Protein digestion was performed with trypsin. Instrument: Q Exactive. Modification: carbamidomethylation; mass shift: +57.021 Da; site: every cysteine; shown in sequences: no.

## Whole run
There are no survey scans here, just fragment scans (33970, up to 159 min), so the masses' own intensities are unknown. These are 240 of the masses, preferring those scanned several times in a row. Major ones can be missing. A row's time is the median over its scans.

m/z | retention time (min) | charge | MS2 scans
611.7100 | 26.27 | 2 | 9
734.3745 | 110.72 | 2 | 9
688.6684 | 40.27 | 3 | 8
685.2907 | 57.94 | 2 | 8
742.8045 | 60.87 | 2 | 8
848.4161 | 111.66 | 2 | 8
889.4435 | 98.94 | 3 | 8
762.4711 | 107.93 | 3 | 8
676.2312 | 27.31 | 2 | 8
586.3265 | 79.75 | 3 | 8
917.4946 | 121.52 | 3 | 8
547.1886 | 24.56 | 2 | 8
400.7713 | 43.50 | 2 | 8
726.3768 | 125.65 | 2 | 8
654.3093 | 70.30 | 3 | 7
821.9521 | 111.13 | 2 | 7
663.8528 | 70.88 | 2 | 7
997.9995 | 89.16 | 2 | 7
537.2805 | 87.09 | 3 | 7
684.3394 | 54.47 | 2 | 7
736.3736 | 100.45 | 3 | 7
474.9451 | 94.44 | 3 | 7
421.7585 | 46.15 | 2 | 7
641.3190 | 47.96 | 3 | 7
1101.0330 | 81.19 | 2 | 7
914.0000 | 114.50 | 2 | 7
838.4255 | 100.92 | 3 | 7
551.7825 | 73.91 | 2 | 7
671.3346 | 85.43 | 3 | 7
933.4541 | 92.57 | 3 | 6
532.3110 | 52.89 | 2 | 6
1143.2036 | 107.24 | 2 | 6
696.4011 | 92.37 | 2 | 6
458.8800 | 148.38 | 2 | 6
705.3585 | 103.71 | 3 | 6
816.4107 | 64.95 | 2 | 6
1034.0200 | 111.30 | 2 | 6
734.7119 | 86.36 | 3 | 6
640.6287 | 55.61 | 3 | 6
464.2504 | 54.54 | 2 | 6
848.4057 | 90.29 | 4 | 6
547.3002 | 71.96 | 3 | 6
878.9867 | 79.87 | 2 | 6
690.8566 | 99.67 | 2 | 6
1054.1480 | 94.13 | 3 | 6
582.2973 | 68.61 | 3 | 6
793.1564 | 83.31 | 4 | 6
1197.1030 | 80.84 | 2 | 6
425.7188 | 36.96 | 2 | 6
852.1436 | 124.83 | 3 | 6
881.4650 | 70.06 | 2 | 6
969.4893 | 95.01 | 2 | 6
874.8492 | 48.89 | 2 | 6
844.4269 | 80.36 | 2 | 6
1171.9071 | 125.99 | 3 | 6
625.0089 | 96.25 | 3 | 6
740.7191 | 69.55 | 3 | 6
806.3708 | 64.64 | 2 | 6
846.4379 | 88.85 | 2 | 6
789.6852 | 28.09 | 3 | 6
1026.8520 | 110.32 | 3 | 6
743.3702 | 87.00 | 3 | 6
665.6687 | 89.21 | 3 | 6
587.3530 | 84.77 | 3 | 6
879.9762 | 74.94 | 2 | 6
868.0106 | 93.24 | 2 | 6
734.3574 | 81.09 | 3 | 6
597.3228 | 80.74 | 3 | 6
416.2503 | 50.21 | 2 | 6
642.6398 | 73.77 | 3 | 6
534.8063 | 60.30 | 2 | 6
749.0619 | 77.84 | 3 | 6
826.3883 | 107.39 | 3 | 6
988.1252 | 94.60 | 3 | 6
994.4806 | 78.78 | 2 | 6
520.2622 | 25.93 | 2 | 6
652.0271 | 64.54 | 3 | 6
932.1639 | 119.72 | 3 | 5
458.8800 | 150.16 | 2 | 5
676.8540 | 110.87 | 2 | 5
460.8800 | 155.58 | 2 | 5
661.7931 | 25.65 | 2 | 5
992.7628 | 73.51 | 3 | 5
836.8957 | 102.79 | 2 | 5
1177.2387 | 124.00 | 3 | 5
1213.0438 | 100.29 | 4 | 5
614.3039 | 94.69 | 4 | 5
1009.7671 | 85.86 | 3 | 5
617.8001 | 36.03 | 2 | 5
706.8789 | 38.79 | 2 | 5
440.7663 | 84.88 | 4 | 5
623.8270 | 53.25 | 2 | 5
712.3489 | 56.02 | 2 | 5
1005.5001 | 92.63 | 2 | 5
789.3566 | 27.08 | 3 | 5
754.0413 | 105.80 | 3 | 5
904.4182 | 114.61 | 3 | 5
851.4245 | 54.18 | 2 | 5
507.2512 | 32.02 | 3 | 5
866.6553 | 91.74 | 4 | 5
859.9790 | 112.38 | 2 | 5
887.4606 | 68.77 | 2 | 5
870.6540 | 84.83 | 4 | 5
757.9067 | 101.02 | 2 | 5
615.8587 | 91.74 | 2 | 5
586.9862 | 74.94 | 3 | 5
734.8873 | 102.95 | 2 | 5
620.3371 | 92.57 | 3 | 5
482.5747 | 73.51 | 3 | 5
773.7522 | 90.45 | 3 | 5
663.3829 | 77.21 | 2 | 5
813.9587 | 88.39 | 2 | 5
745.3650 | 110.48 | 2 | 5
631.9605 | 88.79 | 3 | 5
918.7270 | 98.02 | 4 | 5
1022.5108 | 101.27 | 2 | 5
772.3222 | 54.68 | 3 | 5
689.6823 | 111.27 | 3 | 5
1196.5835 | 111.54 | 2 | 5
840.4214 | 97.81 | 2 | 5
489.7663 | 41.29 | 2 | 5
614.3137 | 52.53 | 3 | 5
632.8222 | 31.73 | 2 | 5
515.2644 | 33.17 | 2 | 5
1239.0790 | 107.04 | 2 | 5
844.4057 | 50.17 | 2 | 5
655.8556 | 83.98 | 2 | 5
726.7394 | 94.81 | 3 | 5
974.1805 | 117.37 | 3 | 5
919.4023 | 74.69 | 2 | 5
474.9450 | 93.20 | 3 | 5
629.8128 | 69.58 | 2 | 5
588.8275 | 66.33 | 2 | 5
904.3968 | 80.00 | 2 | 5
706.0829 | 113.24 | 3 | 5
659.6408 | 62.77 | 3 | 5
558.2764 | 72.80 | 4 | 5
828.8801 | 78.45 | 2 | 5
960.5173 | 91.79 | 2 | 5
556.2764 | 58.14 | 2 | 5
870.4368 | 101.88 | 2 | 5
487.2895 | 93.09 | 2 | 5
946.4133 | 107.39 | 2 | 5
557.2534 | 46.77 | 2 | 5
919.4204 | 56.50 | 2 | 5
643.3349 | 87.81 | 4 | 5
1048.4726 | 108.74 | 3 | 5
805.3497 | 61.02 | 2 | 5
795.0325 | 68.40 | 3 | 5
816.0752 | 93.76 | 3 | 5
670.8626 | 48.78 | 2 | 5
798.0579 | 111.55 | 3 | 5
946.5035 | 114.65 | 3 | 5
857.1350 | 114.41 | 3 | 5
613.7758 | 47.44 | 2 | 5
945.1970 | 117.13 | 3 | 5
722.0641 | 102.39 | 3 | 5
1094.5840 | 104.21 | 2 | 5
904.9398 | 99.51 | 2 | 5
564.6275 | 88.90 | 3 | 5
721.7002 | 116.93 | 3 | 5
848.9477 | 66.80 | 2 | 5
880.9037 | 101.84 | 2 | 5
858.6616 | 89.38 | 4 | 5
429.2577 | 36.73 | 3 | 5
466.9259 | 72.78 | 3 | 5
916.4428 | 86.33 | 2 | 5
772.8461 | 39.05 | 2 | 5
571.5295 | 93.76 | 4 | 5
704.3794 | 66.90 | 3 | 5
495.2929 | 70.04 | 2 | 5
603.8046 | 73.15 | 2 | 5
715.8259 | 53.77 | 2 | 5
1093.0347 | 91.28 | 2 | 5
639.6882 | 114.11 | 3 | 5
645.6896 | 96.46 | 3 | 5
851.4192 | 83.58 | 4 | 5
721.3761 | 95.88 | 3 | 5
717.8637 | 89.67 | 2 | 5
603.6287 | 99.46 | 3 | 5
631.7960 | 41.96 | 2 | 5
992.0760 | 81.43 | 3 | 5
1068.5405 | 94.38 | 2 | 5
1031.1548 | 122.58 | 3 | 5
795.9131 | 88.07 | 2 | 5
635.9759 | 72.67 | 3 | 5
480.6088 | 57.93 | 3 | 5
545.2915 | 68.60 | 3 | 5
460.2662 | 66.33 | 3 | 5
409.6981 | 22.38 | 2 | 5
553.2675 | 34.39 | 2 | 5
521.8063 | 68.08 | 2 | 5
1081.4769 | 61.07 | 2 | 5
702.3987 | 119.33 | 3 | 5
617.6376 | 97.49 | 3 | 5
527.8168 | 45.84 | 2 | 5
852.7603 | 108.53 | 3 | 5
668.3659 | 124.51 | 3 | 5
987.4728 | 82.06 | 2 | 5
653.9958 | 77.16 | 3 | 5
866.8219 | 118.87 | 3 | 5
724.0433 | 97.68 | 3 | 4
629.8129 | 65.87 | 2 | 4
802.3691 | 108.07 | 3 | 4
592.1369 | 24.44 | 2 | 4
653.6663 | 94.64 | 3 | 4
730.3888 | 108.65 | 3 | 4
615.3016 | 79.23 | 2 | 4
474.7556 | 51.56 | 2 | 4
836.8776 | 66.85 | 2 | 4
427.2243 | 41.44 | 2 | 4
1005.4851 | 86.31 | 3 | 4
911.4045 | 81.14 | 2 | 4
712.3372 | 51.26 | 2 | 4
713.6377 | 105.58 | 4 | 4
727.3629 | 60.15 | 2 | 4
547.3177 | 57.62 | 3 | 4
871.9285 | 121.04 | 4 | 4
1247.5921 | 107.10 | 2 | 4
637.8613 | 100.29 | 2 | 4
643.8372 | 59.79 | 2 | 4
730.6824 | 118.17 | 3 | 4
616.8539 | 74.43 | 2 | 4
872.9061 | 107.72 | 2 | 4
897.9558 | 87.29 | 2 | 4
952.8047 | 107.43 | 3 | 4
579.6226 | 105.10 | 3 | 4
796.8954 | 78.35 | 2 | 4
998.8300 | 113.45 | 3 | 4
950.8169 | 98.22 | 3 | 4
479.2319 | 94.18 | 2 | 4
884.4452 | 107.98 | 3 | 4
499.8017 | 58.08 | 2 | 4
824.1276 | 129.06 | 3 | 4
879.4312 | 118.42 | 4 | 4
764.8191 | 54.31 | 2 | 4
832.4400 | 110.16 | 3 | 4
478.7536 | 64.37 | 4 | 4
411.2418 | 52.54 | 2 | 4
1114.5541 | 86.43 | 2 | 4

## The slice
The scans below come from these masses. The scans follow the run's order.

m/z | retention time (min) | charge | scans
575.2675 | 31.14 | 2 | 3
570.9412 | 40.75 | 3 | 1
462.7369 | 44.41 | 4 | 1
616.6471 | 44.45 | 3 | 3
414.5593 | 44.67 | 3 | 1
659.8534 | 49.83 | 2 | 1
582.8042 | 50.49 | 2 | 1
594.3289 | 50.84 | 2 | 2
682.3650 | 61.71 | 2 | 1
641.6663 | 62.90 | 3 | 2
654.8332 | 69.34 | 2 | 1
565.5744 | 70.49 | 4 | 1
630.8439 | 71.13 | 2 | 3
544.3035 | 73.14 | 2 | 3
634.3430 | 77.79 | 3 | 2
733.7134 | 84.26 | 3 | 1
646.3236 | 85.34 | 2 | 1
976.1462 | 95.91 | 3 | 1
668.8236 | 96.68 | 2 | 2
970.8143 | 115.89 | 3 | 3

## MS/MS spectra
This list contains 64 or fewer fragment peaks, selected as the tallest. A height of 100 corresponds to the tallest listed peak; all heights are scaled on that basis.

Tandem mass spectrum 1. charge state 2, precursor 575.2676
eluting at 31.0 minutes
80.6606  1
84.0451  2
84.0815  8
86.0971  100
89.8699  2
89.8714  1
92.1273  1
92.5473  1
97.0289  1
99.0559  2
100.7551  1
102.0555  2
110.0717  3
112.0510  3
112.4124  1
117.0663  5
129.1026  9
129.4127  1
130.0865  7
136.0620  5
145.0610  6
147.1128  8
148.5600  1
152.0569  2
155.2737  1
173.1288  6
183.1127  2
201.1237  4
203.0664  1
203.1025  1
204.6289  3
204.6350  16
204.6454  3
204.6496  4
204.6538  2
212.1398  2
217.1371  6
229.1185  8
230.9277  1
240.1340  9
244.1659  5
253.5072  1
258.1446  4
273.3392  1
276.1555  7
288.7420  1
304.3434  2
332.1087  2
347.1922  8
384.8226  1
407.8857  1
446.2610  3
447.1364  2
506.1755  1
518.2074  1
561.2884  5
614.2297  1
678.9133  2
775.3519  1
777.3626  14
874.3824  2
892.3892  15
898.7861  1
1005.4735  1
ID: GSIDSEDVAEK, probability 99%
Annotated peaks: 86.0971 = L/I immonium, 892.3892 = y8+, 777.3626 = y7+, 240.1340 = b3-H2O+, 129.1026 = y1-H2O+, 147.1128 = y1+, 84.0815 = K-NH3 immonium, 347.1922 = y3+, 229.1185 = int(ID), 276.1555 = y2+, 130.0865 = y1-NH3+, 173.1288 = int(SI-CO), 145.0610 = b2+, 561.2884 = y5+, 117.0663 = a2+, 201.1237 = int(SI), 258.1446 = b3+, 446.2610 = y4+, 102.0555 = E immonium, 84.0451 = E-H2O immonium, 874.3824 = b9+, 447.1364 = int(DSED), 183.1127 = int(SI-H2O), 332.1087 = int(DSE), 1005.4735 = y9+, 203.0664 = int(DS)

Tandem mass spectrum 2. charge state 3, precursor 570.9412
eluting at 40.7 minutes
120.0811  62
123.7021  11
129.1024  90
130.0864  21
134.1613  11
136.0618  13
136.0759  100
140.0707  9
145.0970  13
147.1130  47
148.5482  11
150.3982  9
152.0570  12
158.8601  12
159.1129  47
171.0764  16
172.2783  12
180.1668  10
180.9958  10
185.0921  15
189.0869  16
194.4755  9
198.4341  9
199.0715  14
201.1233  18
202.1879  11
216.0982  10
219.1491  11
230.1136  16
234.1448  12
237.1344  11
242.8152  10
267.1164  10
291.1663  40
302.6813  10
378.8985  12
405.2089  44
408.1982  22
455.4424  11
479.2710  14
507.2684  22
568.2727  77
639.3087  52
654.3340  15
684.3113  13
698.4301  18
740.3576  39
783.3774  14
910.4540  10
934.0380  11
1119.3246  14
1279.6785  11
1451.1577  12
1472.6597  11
ID: VGNHVFESTTAYNGSK, probability 99%
Annotated peaks: 136.0759 = Y immonium, 129.1024 = a2+, 568.2727 = y5+, 120.0811 = F immonium, 639.3087 = y6+, 147.1130 = y1+, 405.2089 = y4+, 291.1663 = y3+, 740.3576 = y7+, 507.2684 = b5+, 408.1982 = b4+, 130.0864 = y1-NH3+, 171.0764 = int(ST-H2O), 189.0869 = int(ST), 654.3340 = b6+, 783.3774 = b7+, 479.2710 = a5+, 234.1448 = y2+, 237.1344 = int(HV)

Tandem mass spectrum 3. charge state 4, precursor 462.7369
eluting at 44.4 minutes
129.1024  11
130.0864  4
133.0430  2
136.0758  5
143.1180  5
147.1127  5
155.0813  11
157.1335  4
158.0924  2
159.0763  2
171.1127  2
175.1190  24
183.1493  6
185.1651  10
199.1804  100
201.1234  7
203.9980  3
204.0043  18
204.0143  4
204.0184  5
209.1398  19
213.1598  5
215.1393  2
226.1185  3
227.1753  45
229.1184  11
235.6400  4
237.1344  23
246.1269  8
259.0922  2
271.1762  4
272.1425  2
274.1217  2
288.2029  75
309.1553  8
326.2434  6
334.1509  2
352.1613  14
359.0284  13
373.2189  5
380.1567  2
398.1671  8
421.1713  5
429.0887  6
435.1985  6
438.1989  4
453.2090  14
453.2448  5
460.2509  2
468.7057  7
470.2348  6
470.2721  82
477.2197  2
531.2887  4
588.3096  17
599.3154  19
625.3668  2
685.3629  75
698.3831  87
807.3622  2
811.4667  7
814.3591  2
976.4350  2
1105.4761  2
ID: HVDTKEENPLPGAGDIR, probability 99%
Annotated peaks: 685.3629 = y7+, 288.2029 = y2+, 175.1190 = y1+, 237.1344 = b2+, 209.1398 = a2+, 588.3096 = y6+, 352.1613 = b3+, 453.2090 = b4+, 398.1671 = int(PGAGD), 468.7057 = b8-NH3++, 435.1985 = b4-H2O+, 271.1762 = y2-NH3+, 531.2887 = y5+, 226.1185 = int(PGA), 460.2509 = y4+, 334.1509 = b3-H2O+, 477.2197 = b8++, 158.0924 = y1-NH3+

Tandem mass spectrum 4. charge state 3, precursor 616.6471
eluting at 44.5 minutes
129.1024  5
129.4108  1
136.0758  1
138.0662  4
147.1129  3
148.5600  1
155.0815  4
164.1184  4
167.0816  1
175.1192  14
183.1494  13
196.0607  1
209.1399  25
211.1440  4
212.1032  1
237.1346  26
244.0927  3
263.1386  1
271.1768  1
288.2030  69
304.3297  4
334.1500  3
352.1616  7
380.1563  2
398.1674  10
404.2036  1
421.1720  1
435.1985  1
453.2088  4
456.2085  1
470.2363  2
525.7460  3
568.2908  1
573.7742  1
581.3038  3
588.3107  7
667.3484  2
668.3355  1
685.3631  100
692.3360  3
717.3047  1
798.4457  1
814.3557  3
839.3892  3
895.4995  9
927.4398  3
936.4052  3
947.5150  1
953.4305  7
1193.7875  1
Same neutral mass as scan 3, in a different charge state and at about the same time. Recurring here: scan 3's b2+, b3+, b4+, y1+, y2+, y6+ and y7+.
ID: HVDTKEENPLPGAGDIR, probability 99%
Annotated peaks: 685.3631 = y7+, 288.2030 = y2+, 237.1346 = b2+, 209.1399 = a2+, 175.1192 = y1+, 183.1494 = int(PL-CO), 398.1674 = int(PGAGD), 895.4995 = y9+, 352.1616 = b3+, 953.4305 = b8+, 588.3107 = y6+, 211.1440 = int(PL), 155.0815 = int(PG), 453.2088 = b4+, 936.4052 = b8-NH3+, 839.3892 = b7+, 334.1500 = b3-H2O+, 244.0927 = int(EN), 525.7460 = b9++, 692.3360 = b6-H2O+, 581.3038 = b5+, 667.3484 = y7-H2O+, 435.1985 = b4-H2O+, 573.7742 = b10-NH3++, 271.1768 = y2-NH3+, 212.1032 = int(NP), 798.4457 = y8+, 668.3355 = y7-NH3+

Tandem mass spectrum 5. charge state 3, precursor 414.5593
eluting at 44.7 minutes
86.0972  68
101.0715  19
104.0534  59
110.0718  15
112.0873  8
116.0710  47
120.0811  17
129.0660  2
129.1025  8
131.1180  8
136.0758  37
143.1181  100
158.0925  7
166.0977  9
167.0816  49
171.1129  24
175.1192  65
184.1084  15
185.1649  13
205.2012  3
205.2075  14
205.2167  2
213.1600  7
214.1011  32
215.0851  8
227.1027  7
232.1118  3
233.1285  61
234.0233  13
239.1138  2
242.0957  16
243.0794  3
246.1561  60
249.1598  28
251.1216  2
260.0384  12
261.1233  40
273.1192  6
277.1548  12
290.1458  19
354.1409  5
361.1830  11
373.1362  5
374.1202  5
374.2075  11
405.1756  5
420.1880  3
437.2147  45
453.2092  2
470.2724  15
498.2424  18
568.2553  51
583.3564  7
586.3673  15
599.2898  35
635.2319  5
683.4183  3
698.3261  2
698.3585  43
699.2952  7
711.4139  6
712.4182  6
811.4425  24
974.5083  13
ID: AVPYIVTHDAR, probability 99%
Annotated peaks: 143.1181 = a2+, 86.0972 = L/I immonium, 175.1192 = y1+, 233.1285 = int(PY-CO), 246.1561 = y2+, 698.3585 = y6+, 261.1233 = int(PY), 136.0758 = Y immonium, 599.2898 = y5+, 249.1598 = int(YI-CO), 171.1129 = b2+, 811.4425 = y7+, 498.2424 = y4+, 110.0718 = H immonium, 974.5083 = y8+, 185.1649 = int(IV-CO), 277.1548 = int(YI), 361.1830 = y3+, 374.2075 = int(PYI), 112.0873 = R-NH3 immonium, 158.0925 = y1-NH3+, 213.1600 = int(IV), 354.1409 = int(THD), 453.2092 = int(VTHD), 239.1138 = int(TH)

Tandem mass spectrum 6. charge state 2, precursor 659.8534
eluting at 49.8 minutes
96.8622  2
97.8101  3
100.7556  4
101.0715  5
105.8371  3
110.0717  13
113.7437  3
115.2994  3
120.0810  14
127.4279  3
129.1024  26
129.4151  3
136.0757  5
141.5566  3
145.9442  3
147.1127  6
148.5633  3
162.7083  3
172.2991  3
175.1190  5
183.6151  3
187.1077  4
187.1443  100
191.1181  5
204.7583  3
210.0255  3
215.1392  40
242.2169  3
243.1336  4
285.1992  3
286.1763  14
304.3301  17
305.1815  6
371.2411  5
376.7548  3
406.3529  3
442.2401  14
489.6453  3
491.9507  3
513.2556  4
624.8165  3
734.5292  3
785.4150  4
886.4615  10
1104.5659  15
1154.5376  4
ID: TIAFTETIHSAK, probability 99%
Annotated peaks: 187.1443 = a2+, 215.1392 = b2+, 129.1024 = y1-H2O+, 1104.5659 = y10+, 442.2401 = y4+, 120.0810 = F immonium, 286.1763 = b3+, 110.0717 = H immonium, 886.4615 = y8+, 147.1127 = y1+, 305.1815 = y3+, 785.4150 = y7+

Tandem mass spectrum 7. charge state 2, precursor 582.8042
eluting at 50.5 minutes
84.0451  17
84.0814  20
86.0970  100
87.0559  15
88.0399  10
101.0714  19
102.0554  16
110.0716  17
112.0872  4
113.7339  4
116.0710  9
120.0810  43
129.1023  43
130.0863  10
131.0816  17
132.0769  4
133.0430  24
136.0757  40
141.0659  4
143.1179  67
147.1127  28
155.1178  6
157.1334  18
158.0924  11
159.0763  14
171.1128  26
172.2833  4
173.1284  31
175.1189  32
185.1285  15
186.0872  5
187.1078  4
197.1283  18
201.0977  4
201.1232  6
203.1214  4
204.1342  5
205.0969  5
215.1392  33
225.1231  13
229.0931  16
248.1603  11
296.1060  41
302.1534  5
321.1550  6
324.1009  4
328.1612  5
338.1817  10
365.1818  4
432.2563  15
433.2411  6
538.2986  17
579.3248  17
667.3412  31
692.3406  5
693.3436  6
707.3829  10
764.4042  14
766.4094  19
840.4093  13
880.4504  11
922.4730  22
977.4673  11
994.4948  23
ID: AVNNVESLYR, probability 99%
Annotated peaks: 86.0970 = L/I immonium, 143.1179 = a2+, 136.0757 = Y immonium, 175.1189 = y1+, 667.3412 = y5+, 171.1128 = b2+, 994.4948 = y8+, 766.4094 = y6+, 84.0451 = E-H2O immonium, 538.2986 = y4+, 102.0554 = E immonium, 87.0559 = N immonium, 158.0924 = y1-NH3+, 977.4673 = y8-NH3+, 880.4504 = y7+, 338.1817 = y2+, 321.1550 = y2-NH3+, 328.1612 = int(VNN), 112.0872 = R-NH3 immonium

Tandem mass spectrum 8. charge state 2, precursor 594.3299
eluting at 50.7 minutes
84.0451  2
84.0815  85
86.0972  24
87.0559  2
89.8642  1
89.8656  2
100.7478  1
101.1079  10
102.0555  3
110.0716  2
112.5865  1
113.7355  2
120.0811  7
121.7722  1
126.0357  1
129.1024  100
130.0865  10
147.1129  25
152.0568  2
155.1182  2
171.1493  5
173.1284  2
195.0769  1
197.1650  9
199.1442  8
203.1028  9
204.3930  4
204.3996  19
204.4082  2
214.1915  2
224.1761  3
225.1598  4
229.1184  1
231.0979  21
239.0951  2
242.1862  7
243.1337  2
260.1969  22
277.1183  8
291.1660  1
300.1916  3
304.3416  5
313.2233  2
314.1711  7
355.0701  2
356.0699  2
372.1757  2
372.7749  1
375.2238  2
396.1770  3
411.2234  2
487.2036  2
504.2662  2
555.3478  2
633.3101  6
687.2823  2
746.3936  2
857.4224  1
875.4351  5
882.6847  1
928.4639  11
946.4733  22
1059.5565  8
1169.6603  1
ID: KLAELEEDLK, probability 99%
Annotated peaks: 129.1024 = y1-H2O+, 84.0815 = K-NH3 immonium, 147.1129 = y1+, 86.0972 = L/I immonium, 946.4733 = y8+, 260.1969 = y2+, 928.4639 = b8+, 130.0865 = y1-NH3+, 101.1079 = a1+, 1059.5565 = y9+, 242.1862 = b2+, 314.1711 = int(LAE), 633.3101 = y5+, 875.4351 = y7+, 225.1598 = b2-NH3+, 102.0555 = E immonium, 224.1761 = b2-H2O+, 375.2238 = y3+, 313.2233 = b3+, 214.1915 = a2+, 487.2036 = int(LEED), 372.1757 = int(ELE), 84.0451 = E-H2O immonium, 504.2662 = y4+, 746.3936 = y6+, 555.3478 = b5+, 857.4224 = y7-H2O+

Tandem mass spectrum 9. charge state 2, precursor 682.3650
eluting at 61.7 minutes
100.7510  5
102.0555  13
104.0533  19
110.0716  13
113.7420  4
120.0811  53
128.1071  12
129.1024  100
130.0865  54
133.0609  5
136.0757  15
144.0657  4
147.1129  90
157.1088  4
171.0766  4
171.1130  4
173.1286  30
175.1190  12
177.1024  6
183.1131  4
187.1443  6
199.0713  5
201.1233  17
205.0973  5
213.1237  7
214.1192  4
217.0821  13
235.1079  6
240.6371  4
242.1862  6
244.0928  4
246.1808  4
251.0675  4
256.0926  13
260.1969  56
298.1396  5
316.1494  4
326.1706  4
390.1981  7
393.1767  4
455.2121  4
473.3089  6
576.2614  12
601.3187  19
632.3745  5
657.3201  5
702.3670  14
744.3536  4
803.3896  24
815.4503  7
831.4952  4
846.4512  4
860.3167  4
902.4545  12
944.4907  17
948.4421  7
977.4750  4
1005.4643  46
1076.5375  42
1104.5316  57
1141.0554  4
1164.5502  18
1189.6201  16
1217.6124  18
ID: REELESFGGVLK, probability 99%
Annotated peaks: 129.1024 = y1-H2O+, 147.1129 = y1+, 1104.5316 = b10+, 260.1969 = y2+, 130.0865 = y1-NH3+, 120.0811 = F immonium, 1005.4643 = b9+, 1076.5375 = a10+, 1217.6124 = b11+, 1189.6201 = y11-H2O+, 217.0821 = int(ES), 102.0555 = E immonium, 948.4421 = b8+, 242.1862 = y2-H2O+, 235.1079 = int(SF), 473.3089 = y5+, 177.1024 = int(FG-CO), 199.0713 = int(ES-H2O), 657.3201 = b5+, 205.0973 = int(FG), 977.4750 = a9+, 744.3536 = b6+, 214.1192 = int(GGV)

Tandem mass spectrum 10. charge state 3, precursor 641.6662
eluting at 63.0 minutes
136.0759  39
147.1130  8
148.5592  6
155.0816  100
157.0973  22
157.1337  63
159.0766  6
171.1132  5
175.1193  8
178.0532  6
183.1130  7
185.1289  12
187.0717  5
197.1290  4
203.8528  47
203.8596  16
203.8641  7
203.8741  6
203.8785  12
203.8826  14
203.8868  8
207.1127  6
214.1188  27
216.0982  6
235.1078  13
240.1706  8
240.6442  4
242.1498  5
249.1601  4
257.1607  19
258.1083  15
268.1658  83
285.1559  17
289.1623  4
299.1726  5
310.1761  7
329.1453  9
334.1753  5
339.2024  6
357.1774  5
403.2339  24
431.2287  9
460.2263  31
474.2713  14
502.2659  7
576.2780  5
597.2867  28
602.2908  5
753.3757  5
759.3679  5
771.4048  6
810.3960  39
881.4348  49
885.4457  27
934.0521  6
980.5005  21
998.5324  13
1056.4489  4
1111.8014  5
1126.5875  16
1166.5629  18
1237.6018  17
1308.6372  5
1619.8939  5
ID: AIPGLYAAGEVAGGVHGNNR, probability 99%
Annotated peaks: 268.1658 = int(IPG), 157.1337 = a2+, 881.4348 = y9+, 810.3960 = y8+, 136.0759 = Y immonium, 460.2263 = y4+, 597.2867 = y5+, 214.1188 = int(GGV), 980.5005 = y10+, 1166.5629 = y12+, 285.1559 = int(VAGG), 1237.6018 = y13+, 258.1083 = int(AGE), 185.1289 = b2+, 431.2287 = int(PGLY), 329.1453 = int(AAGE), 175.1193 = y1+, 502.2659 = int(PGLYA), 339.2024 = b4+, 357.1774 = int(AGEV), 334.1753 = int(GLY), 1308.6372 = y14+, 753.3757 = y7+, 289.1623 = y2+

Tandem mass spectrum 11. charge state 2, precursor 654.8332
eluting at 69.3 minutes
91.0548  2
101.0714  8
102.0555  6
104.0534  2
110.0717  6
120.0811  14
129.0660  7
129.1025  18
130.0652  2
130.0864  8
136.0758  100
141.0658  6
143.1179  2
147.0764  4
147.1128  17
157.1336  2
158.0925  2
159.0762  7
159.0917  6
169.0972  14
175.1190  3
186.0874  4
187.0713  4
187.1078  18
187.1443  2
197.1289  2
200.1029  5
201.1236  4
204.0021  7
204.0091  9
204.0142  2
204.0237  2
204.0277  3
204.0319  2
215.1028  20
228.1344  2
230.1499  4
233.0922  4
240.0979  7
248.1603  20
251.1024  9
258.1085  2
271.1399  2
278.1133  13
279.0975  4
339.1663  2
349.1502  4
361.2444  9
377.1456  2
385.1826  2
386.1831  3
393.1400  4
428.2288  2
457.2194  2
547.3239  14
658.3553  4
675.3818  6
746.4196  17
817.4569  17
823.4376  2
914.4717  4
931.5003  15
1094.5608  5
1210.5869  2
ID: VDYNAAQWLTK, probability 99%
Annotated peaks: 136.0758 = Y immonium, 215.1028 = b2+, 248.1603 = y2+, 187.1078 = a2+, 129.1025 = y1-H2O+, 817.4569 = y7+, 147.1128 = y1+, 746.4196 = y6+, 931.5003 = y8+, 547.3239 = y4+, 278.1133 = int(YN), 361.2444 = y3+, 251.1024 = int(DY-CO), 130.0864 = y1-NH3+, 101.0714 = Q immonium, 675.3818 = y5+, 159.0917 = W immonium, 1094.5608 = y9+, 200.1029 = int(AQ), 186.0874 = int(NA), 658.3553 = y5-NH3+, 230.1499 = y2-H2O+, 914.4717 = y8-NH3+, 279.0975 = int(DY), 393.1400 = int(DYN), 349.1502 = int(YNA), 386.1831 = int(AQW), 457.2194 = int(AAQW), 385.1826 = int(NAAQ), 158.0925 = int(NA-CO), 428.2288 = int(QWL), 271.1399 = int(AAQ)

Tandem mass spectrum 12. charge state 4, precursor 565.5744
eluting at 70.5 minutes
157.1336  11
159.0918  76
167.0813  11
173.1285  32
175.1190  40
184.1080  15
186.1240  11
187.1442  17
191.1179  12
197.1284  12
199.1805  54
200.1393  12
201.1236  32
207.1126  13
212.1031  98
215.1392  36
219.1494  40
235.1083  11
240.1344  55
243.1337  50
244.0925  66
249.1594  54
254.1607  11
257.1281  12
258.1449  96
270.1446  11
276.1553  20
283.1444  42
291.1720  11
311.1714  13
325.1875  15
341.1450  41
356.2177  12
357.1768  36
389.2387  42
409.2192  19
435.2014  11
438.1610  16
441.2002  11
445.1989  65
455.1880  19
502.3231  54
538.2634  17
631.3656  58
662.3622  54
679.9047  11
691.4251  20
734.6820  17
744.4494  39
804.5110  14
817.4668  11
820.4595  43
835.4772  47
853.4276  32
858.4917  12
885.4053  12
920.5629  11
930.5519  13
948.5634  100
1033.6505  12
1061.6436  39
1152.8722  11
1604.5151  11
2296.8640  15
ID: EKPRPAGVLIPNENIELLEK, probability 99%
Annotated peaks: 948.5634 = b9+, 258.1449 = b2+, 631.3656 = y5+, 240.1344 = b2-H2O+, 502.3231 = y4+, 662.3622 = b6-NH3+, 835.4772 = b8+, 389.2387 = y3+, 341.1450 = int(PNE), 1061.6436 = b10+, 744.4494 = y6+, 357.1768 = int(ENI), 276.1553 = y2+, 455.1880 = int(PNEN), 325.1875 = int(IPN), 930.5519 = b9-H2O+, 1033.6505 = a10+, 858.4917 = y7+, 356.2177 = int(IEL), 817.4668 = b8-H2O+, 920.5629 = a9+

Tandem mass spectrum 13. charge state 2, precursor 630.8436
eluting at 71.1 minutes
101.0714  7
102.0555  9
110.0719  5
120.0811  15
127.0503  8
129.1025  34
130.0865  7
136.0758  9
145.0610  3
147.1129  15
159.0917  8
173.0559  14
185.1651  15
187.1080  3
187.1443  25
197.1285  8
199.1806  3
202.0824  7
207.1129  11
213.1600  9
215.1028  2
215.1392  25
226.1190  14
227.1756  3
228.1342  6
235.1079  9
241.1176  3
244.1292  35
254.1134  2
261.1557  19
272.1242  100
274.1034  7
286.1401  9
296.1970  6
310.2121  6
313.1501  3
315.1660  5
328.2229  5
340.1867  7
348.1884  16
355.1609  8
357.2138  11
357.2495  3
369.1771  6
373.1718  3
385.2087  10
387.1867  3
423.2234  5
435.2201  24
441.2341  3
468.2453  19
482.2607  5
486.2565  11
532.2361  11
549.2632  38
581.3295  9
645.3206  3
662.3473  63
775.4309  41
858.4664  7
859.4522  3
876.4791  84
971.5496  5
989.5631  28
ID: GDVLTLLNSSNK, probability 99%
Annotated peaks: 272.1242 = b3+, 876.4791 = y8+, 662.3473 = y6+, 775.4309 = y7+, 549.2632 = y5+, 244.1292 = a3+, 129.1025 = y1-H2O+, 989.5631 = y9+, 215.1392 = int(LT), 187.1443 = int(LT-CO), 435.2201 = y4+, 261.1557 = y2+, 468.2453 = b5-H2O+, 348.1884 = y3+, 147.1129 = y1+, 185.1651 = int(VL-CO), 173.0559 = b2+, 532.2361 = y5-NH3+, 486.2565 = b5+, 357.2138 = a4+, 385.2087 = b4+, 581.3295 = b6-H2O+, 213.1600 = int(VL), 197.1285 = int(LT-H2O), 202.0824 = int(NS), 130.0865 = y1-NH3+, 858.4664 = y8-H2O+, 310.2121 = int(LTL-H2O), 228.1342 = int(LN), 328.2229 = int(LTL), 971.5496 = y9-H2O+, 315.1660 = int(LNS), 145.0610 = a2+, 859.4522 = y8-NH3+, 227.1756 = int(LL), 199.1806 = int(LL-CO), 187.1080 = int(DV-CO), 645.3206 = y6-NH3+, 254.1134 = b3-H2O+, 215.1028 = int(DV)

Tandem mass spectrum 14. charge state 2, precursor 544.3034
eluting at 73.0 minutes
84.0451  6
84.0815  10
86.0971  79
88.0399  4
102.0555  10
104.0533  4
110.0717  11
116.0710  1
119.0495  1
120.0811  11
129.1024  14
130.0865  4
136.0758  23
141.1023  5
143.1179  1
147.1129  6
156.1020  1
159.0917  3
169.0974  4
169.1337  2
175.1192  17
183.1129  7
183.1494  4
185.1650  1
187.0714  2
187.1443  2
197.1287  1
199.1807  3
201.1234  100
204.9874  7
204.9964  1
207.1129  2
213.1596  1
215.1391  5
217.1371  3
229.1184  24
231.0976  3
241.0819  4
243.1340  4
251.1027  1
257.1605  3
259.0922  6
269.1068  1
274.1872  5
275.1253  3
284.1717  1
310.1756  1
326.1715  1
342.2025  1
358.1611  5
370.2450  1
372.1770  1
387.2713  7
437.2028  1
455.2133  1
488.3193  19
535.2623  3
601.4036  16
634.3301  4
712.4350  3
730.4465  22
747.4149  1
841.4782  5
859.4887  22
ID: DLEELTLVR, probability 99%
Annotated peaks: 201.1234 = a2+, 86.0971 = L/I immonium, 229.1184 = b2+, 859.4887 = y7+, 730.4465 = y6+, 488.3193 = y4+, 175.1192 = y1+, 601.4036 = y5+, 102.0555 = E immonium, 387.2713 = y3+, 259.0922 = int(EE), 84.0451 = E-H2O immonium, 274.1872 = y2+, 358.1611 = b3+, 215.1391 = int(LT), 841.4782 = y7-H2O+, 88.0399 = a1+, 241.0819 = int(EE-H2O), 243.1340 = int(LE), 231.0976 = int(EE-CO), 712.4350 = y6-H2O+, 257.1605 = y2-NH3+, 187.1443 = int(LT-CO), 370.2450 = y3-NH3+, 185.1650 = int(LV-CO), 197.1287 = int(LT-H2O), 372.1770 = int(LEE), 213.1596 = int(LV)

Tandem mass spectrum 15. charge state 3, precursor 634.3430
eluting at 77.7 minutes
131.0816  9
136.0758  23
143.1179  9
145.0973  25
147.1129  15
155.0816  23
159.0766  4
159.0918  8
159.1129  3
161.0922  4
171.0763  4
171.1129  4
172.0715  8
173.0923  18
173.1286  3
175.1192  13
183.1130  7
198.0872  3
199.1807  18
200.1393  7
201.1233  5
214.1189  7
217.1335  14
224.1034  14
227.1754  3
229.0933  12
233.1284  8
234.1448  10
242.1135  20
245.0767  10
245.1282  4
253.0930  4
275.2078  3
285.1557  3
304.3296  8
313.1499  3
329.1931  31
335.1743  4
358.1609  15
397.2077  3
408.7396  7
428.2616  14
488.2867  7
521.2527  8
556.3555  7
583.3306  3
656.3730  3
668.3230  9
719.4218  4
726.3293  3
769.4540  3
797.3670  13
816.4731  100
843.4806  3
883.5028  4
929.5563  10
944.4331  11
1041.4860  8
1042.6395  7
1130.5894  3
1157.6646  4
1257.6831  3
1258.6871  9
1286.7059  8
ID: ATSAGNLEDLIPYKVPGR, probability 99%
Annotated peaks: 816.4731 = y7+, 329.1931 = y3+, 145.0973 = a2+, 136.0758 = Y immonium, 155.0816 = b2-H2O+, 242.1135 = b3-H2O+, 173.0923 = b2+, 199.1807 = int(LI-CO), 358.1609 = int(LED), 428.2616 = y4+, 175.1192 = y1+, 929.5563 = y8+, 245.0767 = int(ED), 131.0816 = int(SA-CO), 172.0715 = int(GN), 1286.7059 = y11+, 556.3555 = y5+, 1042.6395 = y9+, 488.2867 = int(PYKV), 408.7396 = y7++, 1157.6646 = y10+, 159.0766 = int(SA), 719.4218 = y6+, 313.1499 = b4-H2O+, 227.1754 = int(LI), 285.1557 = int(GNL)

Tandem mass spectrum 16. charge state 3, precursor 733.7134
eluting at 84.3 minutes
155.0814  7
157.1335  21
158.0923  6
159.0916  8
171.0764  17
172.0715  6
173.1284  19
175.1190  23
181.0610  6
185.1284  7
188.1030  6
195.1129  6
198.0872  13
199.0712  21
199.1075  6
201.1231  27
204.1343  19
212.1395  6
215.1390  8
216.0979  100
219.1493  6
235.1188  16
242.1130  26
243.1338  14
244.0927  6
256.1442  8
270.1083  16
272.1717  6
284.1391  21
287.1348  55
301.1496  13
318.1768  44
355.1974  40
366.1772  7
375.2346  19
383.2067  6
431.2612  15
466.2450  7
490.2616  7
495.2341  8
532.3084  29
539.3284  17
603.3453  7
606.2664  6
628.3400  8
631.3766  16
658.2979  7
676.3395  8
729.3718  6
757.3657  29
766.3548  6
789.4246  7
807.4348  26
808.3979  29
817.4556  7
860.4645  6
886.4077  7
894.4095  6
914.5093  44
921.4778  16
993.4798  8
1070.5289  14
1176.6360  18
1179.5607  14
ID: TNALEPPHYYVPWVTLNGK, probability 99%
Annotated peaks: 216.0979 = b2+, 287.1348 = b3+, 914.5093 = y8+, 318.1768 = y3+, 532.3084 = y5+, 757.3657 = int(PPHYYV), 201.1231 = int(VT), 284.1391 = int(PW), 157.1335 = int(AL-CO), 199.0712 = b2-NH3+, 173.1284 = int(VT-CO), 204.1343 = y2+, 1176.6360 = y10+, 270.1083 = b3-NH3+, 631.3766 = y6+, 235.1188 = int(PH), 431.2612 = y4+, 243.1338 = int(LE), 198.0872 = b2-H2O+, 301.1496 = y3-NH3+, 159.0916 = W immonium, 495.2341 = int(PPHY), 256.1442 = int(PW-CO), 215.1390 = int(TL), 817.4556 = y7+, 185.1284 = int(AL), 658.2979 = int(PPHYY), 172.0715 = int(NG), 188.1030 = a2+, 383.2067 = int(VPW), 195.1129 = int(PP)

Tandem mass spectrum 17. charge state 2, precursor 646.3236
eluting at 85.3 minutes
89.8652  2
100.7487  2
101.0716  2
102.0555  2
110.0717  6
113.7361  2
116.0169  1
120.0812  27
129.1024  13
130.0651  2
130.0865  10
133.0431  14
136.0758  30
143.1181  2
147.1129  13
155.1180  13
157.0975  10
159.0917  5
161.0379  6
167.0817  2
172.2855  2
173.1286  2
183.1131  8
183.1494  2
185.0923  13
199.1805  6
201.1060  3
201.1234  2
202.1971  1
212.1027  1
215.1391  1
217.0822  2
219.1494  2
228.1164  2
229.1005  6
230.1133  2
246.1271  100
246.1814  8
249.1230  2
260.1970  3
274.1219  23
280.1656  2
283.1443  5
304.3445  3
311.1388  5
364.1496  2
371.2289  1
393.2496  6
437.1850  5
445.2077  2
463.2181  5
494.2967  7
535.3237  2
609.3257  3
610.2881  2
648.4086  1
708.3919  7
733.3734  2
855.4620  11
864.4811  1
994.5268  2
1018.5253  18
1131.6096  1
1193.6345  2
ID: CLYFVDTFVK, probability 99%
Annotated peaks: 246.1271 = a2+, 136.0758 = Y immonium, 120.0812 = F immonium, 274.1219 = b2+, 1018.5253 = y8+, 133.0431 = a1+, 129.1024 = y1-H2O+, 147.1129 = y1+, 855.4620 = y7+, 130.0865 = y1-NH3+, 246.1814 = y2+, 494.2967 = y4+, 708.3919 = y6+, 393.2496 = y3+, 311.1388 = int(YF), 437.1850 = b3+, 463.2181 = int(FVDT), 283.1443 = int(YF-CO), 609.3257 = y5+, 249.1230 = int(TF), 217.0822 = int(DT), 364.1496 = int(DTF), 1131.6096 = y9+

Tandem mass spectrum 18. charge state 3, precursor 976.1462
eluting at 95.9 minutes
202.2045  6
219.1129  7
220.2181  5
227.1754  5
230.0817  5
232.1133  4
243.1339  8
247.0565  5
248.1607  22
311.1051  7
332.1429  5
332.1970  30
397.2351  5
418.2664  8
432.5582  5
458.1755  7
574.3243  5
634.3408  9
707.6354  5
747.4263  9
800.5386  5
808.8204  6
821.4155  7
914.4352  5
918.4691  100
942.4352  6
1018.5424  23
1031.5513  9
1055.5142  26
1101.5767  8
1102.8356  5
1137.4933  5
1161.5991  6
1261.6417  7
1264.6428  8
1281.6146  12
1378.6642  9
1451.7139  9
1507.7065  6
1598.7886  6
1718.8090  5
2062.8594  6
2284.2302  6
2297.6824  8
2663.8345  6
ID: ILNGEYDHLPEVAFYM[+15.9949]VGDISEAVTK, probability 90%
Annotated peaks: 1055.5142 = b9+, 1018.5424 = y10+, 248.1607 = y2+, 1281.6146 = b11+, 1451.7139 = b13+, 634.3408 = y6+, 747.4263 = y7+, 418.2664 = y4+, 1101.5767 = y11-CH4SO+, 1264.6428 = y12-CH4SO+, 458.1755 = int(FYM[+15.9949]), 942.4352 = b8+, 1598.7886 = b14+, 914.4352 = a8+, 227.1754 = b2+

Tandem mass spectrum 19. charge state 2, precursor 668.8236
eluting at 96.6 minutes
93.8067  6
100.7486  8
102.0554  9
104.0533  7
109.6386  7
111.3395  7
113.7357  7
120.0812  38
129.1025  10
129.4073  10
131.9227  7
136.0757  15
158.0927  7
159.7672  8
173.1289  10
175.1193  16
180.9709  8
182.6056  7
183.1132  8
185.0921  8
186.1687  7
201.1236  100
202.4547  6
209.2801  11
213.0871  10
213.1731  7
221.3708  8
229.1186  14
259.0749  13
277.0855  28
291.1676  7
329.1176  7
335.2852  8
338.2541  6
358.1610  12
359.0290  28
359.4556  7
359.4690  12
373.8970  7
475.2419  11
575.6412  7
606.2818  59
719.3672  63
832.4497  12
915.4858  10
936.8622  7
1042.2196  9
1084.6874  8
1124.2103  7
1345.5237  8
ID: DLEM[+15.9949]LLMWNR, probability 99%
Annotated peaks: 201.1236 = a2+, 719.3672 = y5+, 606.2818 = y4+, 277.0855 = int(EM[+15.9949]), 175.1193 = y1+, 229.1186 = b2+, 259.0749 = int(EM[+15.9949]-H2O), 832.4497 = y6+, 358.1610 = b3+, 475.2419 = y3+, 915.4858 = y7-CH4SO+, 102.0554 = E immonium, 104.0533 = M immonium, 158.0927 = y1-NH3+

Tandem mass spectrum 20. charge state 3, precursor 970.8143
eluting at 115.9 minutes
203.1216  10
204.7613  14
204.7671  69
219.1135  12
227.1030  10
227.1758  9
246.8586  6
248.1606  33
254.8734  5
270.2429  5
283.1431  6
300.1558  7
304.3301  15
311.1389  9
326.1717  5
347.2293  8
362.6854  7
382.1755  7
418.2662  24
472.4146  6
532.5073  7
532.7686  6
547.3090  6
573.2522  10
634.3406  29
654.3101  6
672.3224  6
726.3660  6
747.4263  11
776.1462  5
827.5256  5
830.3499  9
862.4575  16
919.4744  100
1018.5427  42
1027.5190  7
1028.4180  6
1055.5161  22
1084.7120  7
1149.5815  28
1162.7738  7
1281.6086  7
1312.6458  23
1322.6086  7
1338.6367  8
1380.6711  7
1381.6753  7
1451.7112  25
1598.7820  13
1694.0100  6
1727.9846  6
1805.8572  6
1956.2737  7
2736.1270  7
Compared with scan 18, this peptide measures about 16.00 Da lighter. The peaks in common include scan 18's b11+, b13+, b14+, y2+, y4+, y6+, y7+ and y10+.
ID: ILNGEYDHLPEVAFYMVGDISEAVTK, probability 99%
Annotated peaks: 919.4744 = y9+, 1018.5427 = y10+, 248.1606 = y2+, 634.3406 = y6+, 1149.5815 = y11+, 1451.7112 = b13+, 418.2662 = y4+, 1312.6458 = y12+, 1055.5161 = b9+, 862.4575 = y8+, 1598.7820 = b14+, 219.1135 = int(AF), 747.4263 = y7+, 227.1030 = int(PE), 227.1758 = b2+, 311.1389 = int(FY), 347.2293 = y3+, 1381.6753 = b12+ isotope, 382.1755 = int(AFY), 300.1558 = int(EVA), 1281.6086 = b11+, 1380.6711 = b12+, 1027.5190 = a9+, 726.3660 = b13++, 283.1431 = int(FY-CO), 547.3090 = y5+, 326.1717 = int(PEV)

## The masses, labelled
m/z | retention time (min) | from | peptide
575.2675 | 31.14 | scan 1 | GSIDSEDVAEK
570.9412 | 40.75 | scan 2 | VGNHVFESTTAYNGSK
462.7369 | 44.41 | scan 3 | HVDTKEENPLPGAGDIR
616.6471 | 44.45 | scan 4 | HVDTKEENPLPGAGDIR
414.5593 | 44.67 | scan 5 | AVPYIVTHDAR
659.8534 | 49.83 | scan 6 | TIAFTETIHSAK
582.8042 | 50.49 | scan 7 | AVNNVESLYR
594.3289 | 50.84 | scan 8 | KLAELEEDLK
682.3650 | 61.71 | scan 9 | REELESFGGVLK
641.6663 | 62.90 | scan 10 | AIPGLYAAGEVAGGVHGNNR
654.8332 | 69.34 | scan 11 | VDYNAAQWLTK
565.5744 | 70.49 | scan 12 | EKPRPAGVLIPNENIELLEK
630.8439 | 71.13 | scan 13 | GDVLTLLNSSNK
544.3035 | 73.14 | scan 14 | DLEELTLVR
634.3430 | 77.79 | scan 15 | ATSAGNLEDLIPYKVPGR
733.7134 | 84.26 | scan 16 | TNALEPPHYYVPWVTLNGK
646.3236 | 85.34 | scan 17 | CLYFVDTFVK
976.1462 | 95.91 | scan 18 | ILNGEYDHLPEVAFYM[+15.9949]VGDISEAVTK
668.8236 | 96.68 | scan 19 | DLEM[+15.9949]LLMWNR
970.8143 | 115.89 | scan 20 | ILNGEYDHLPEVAFYMVGDISEAVTK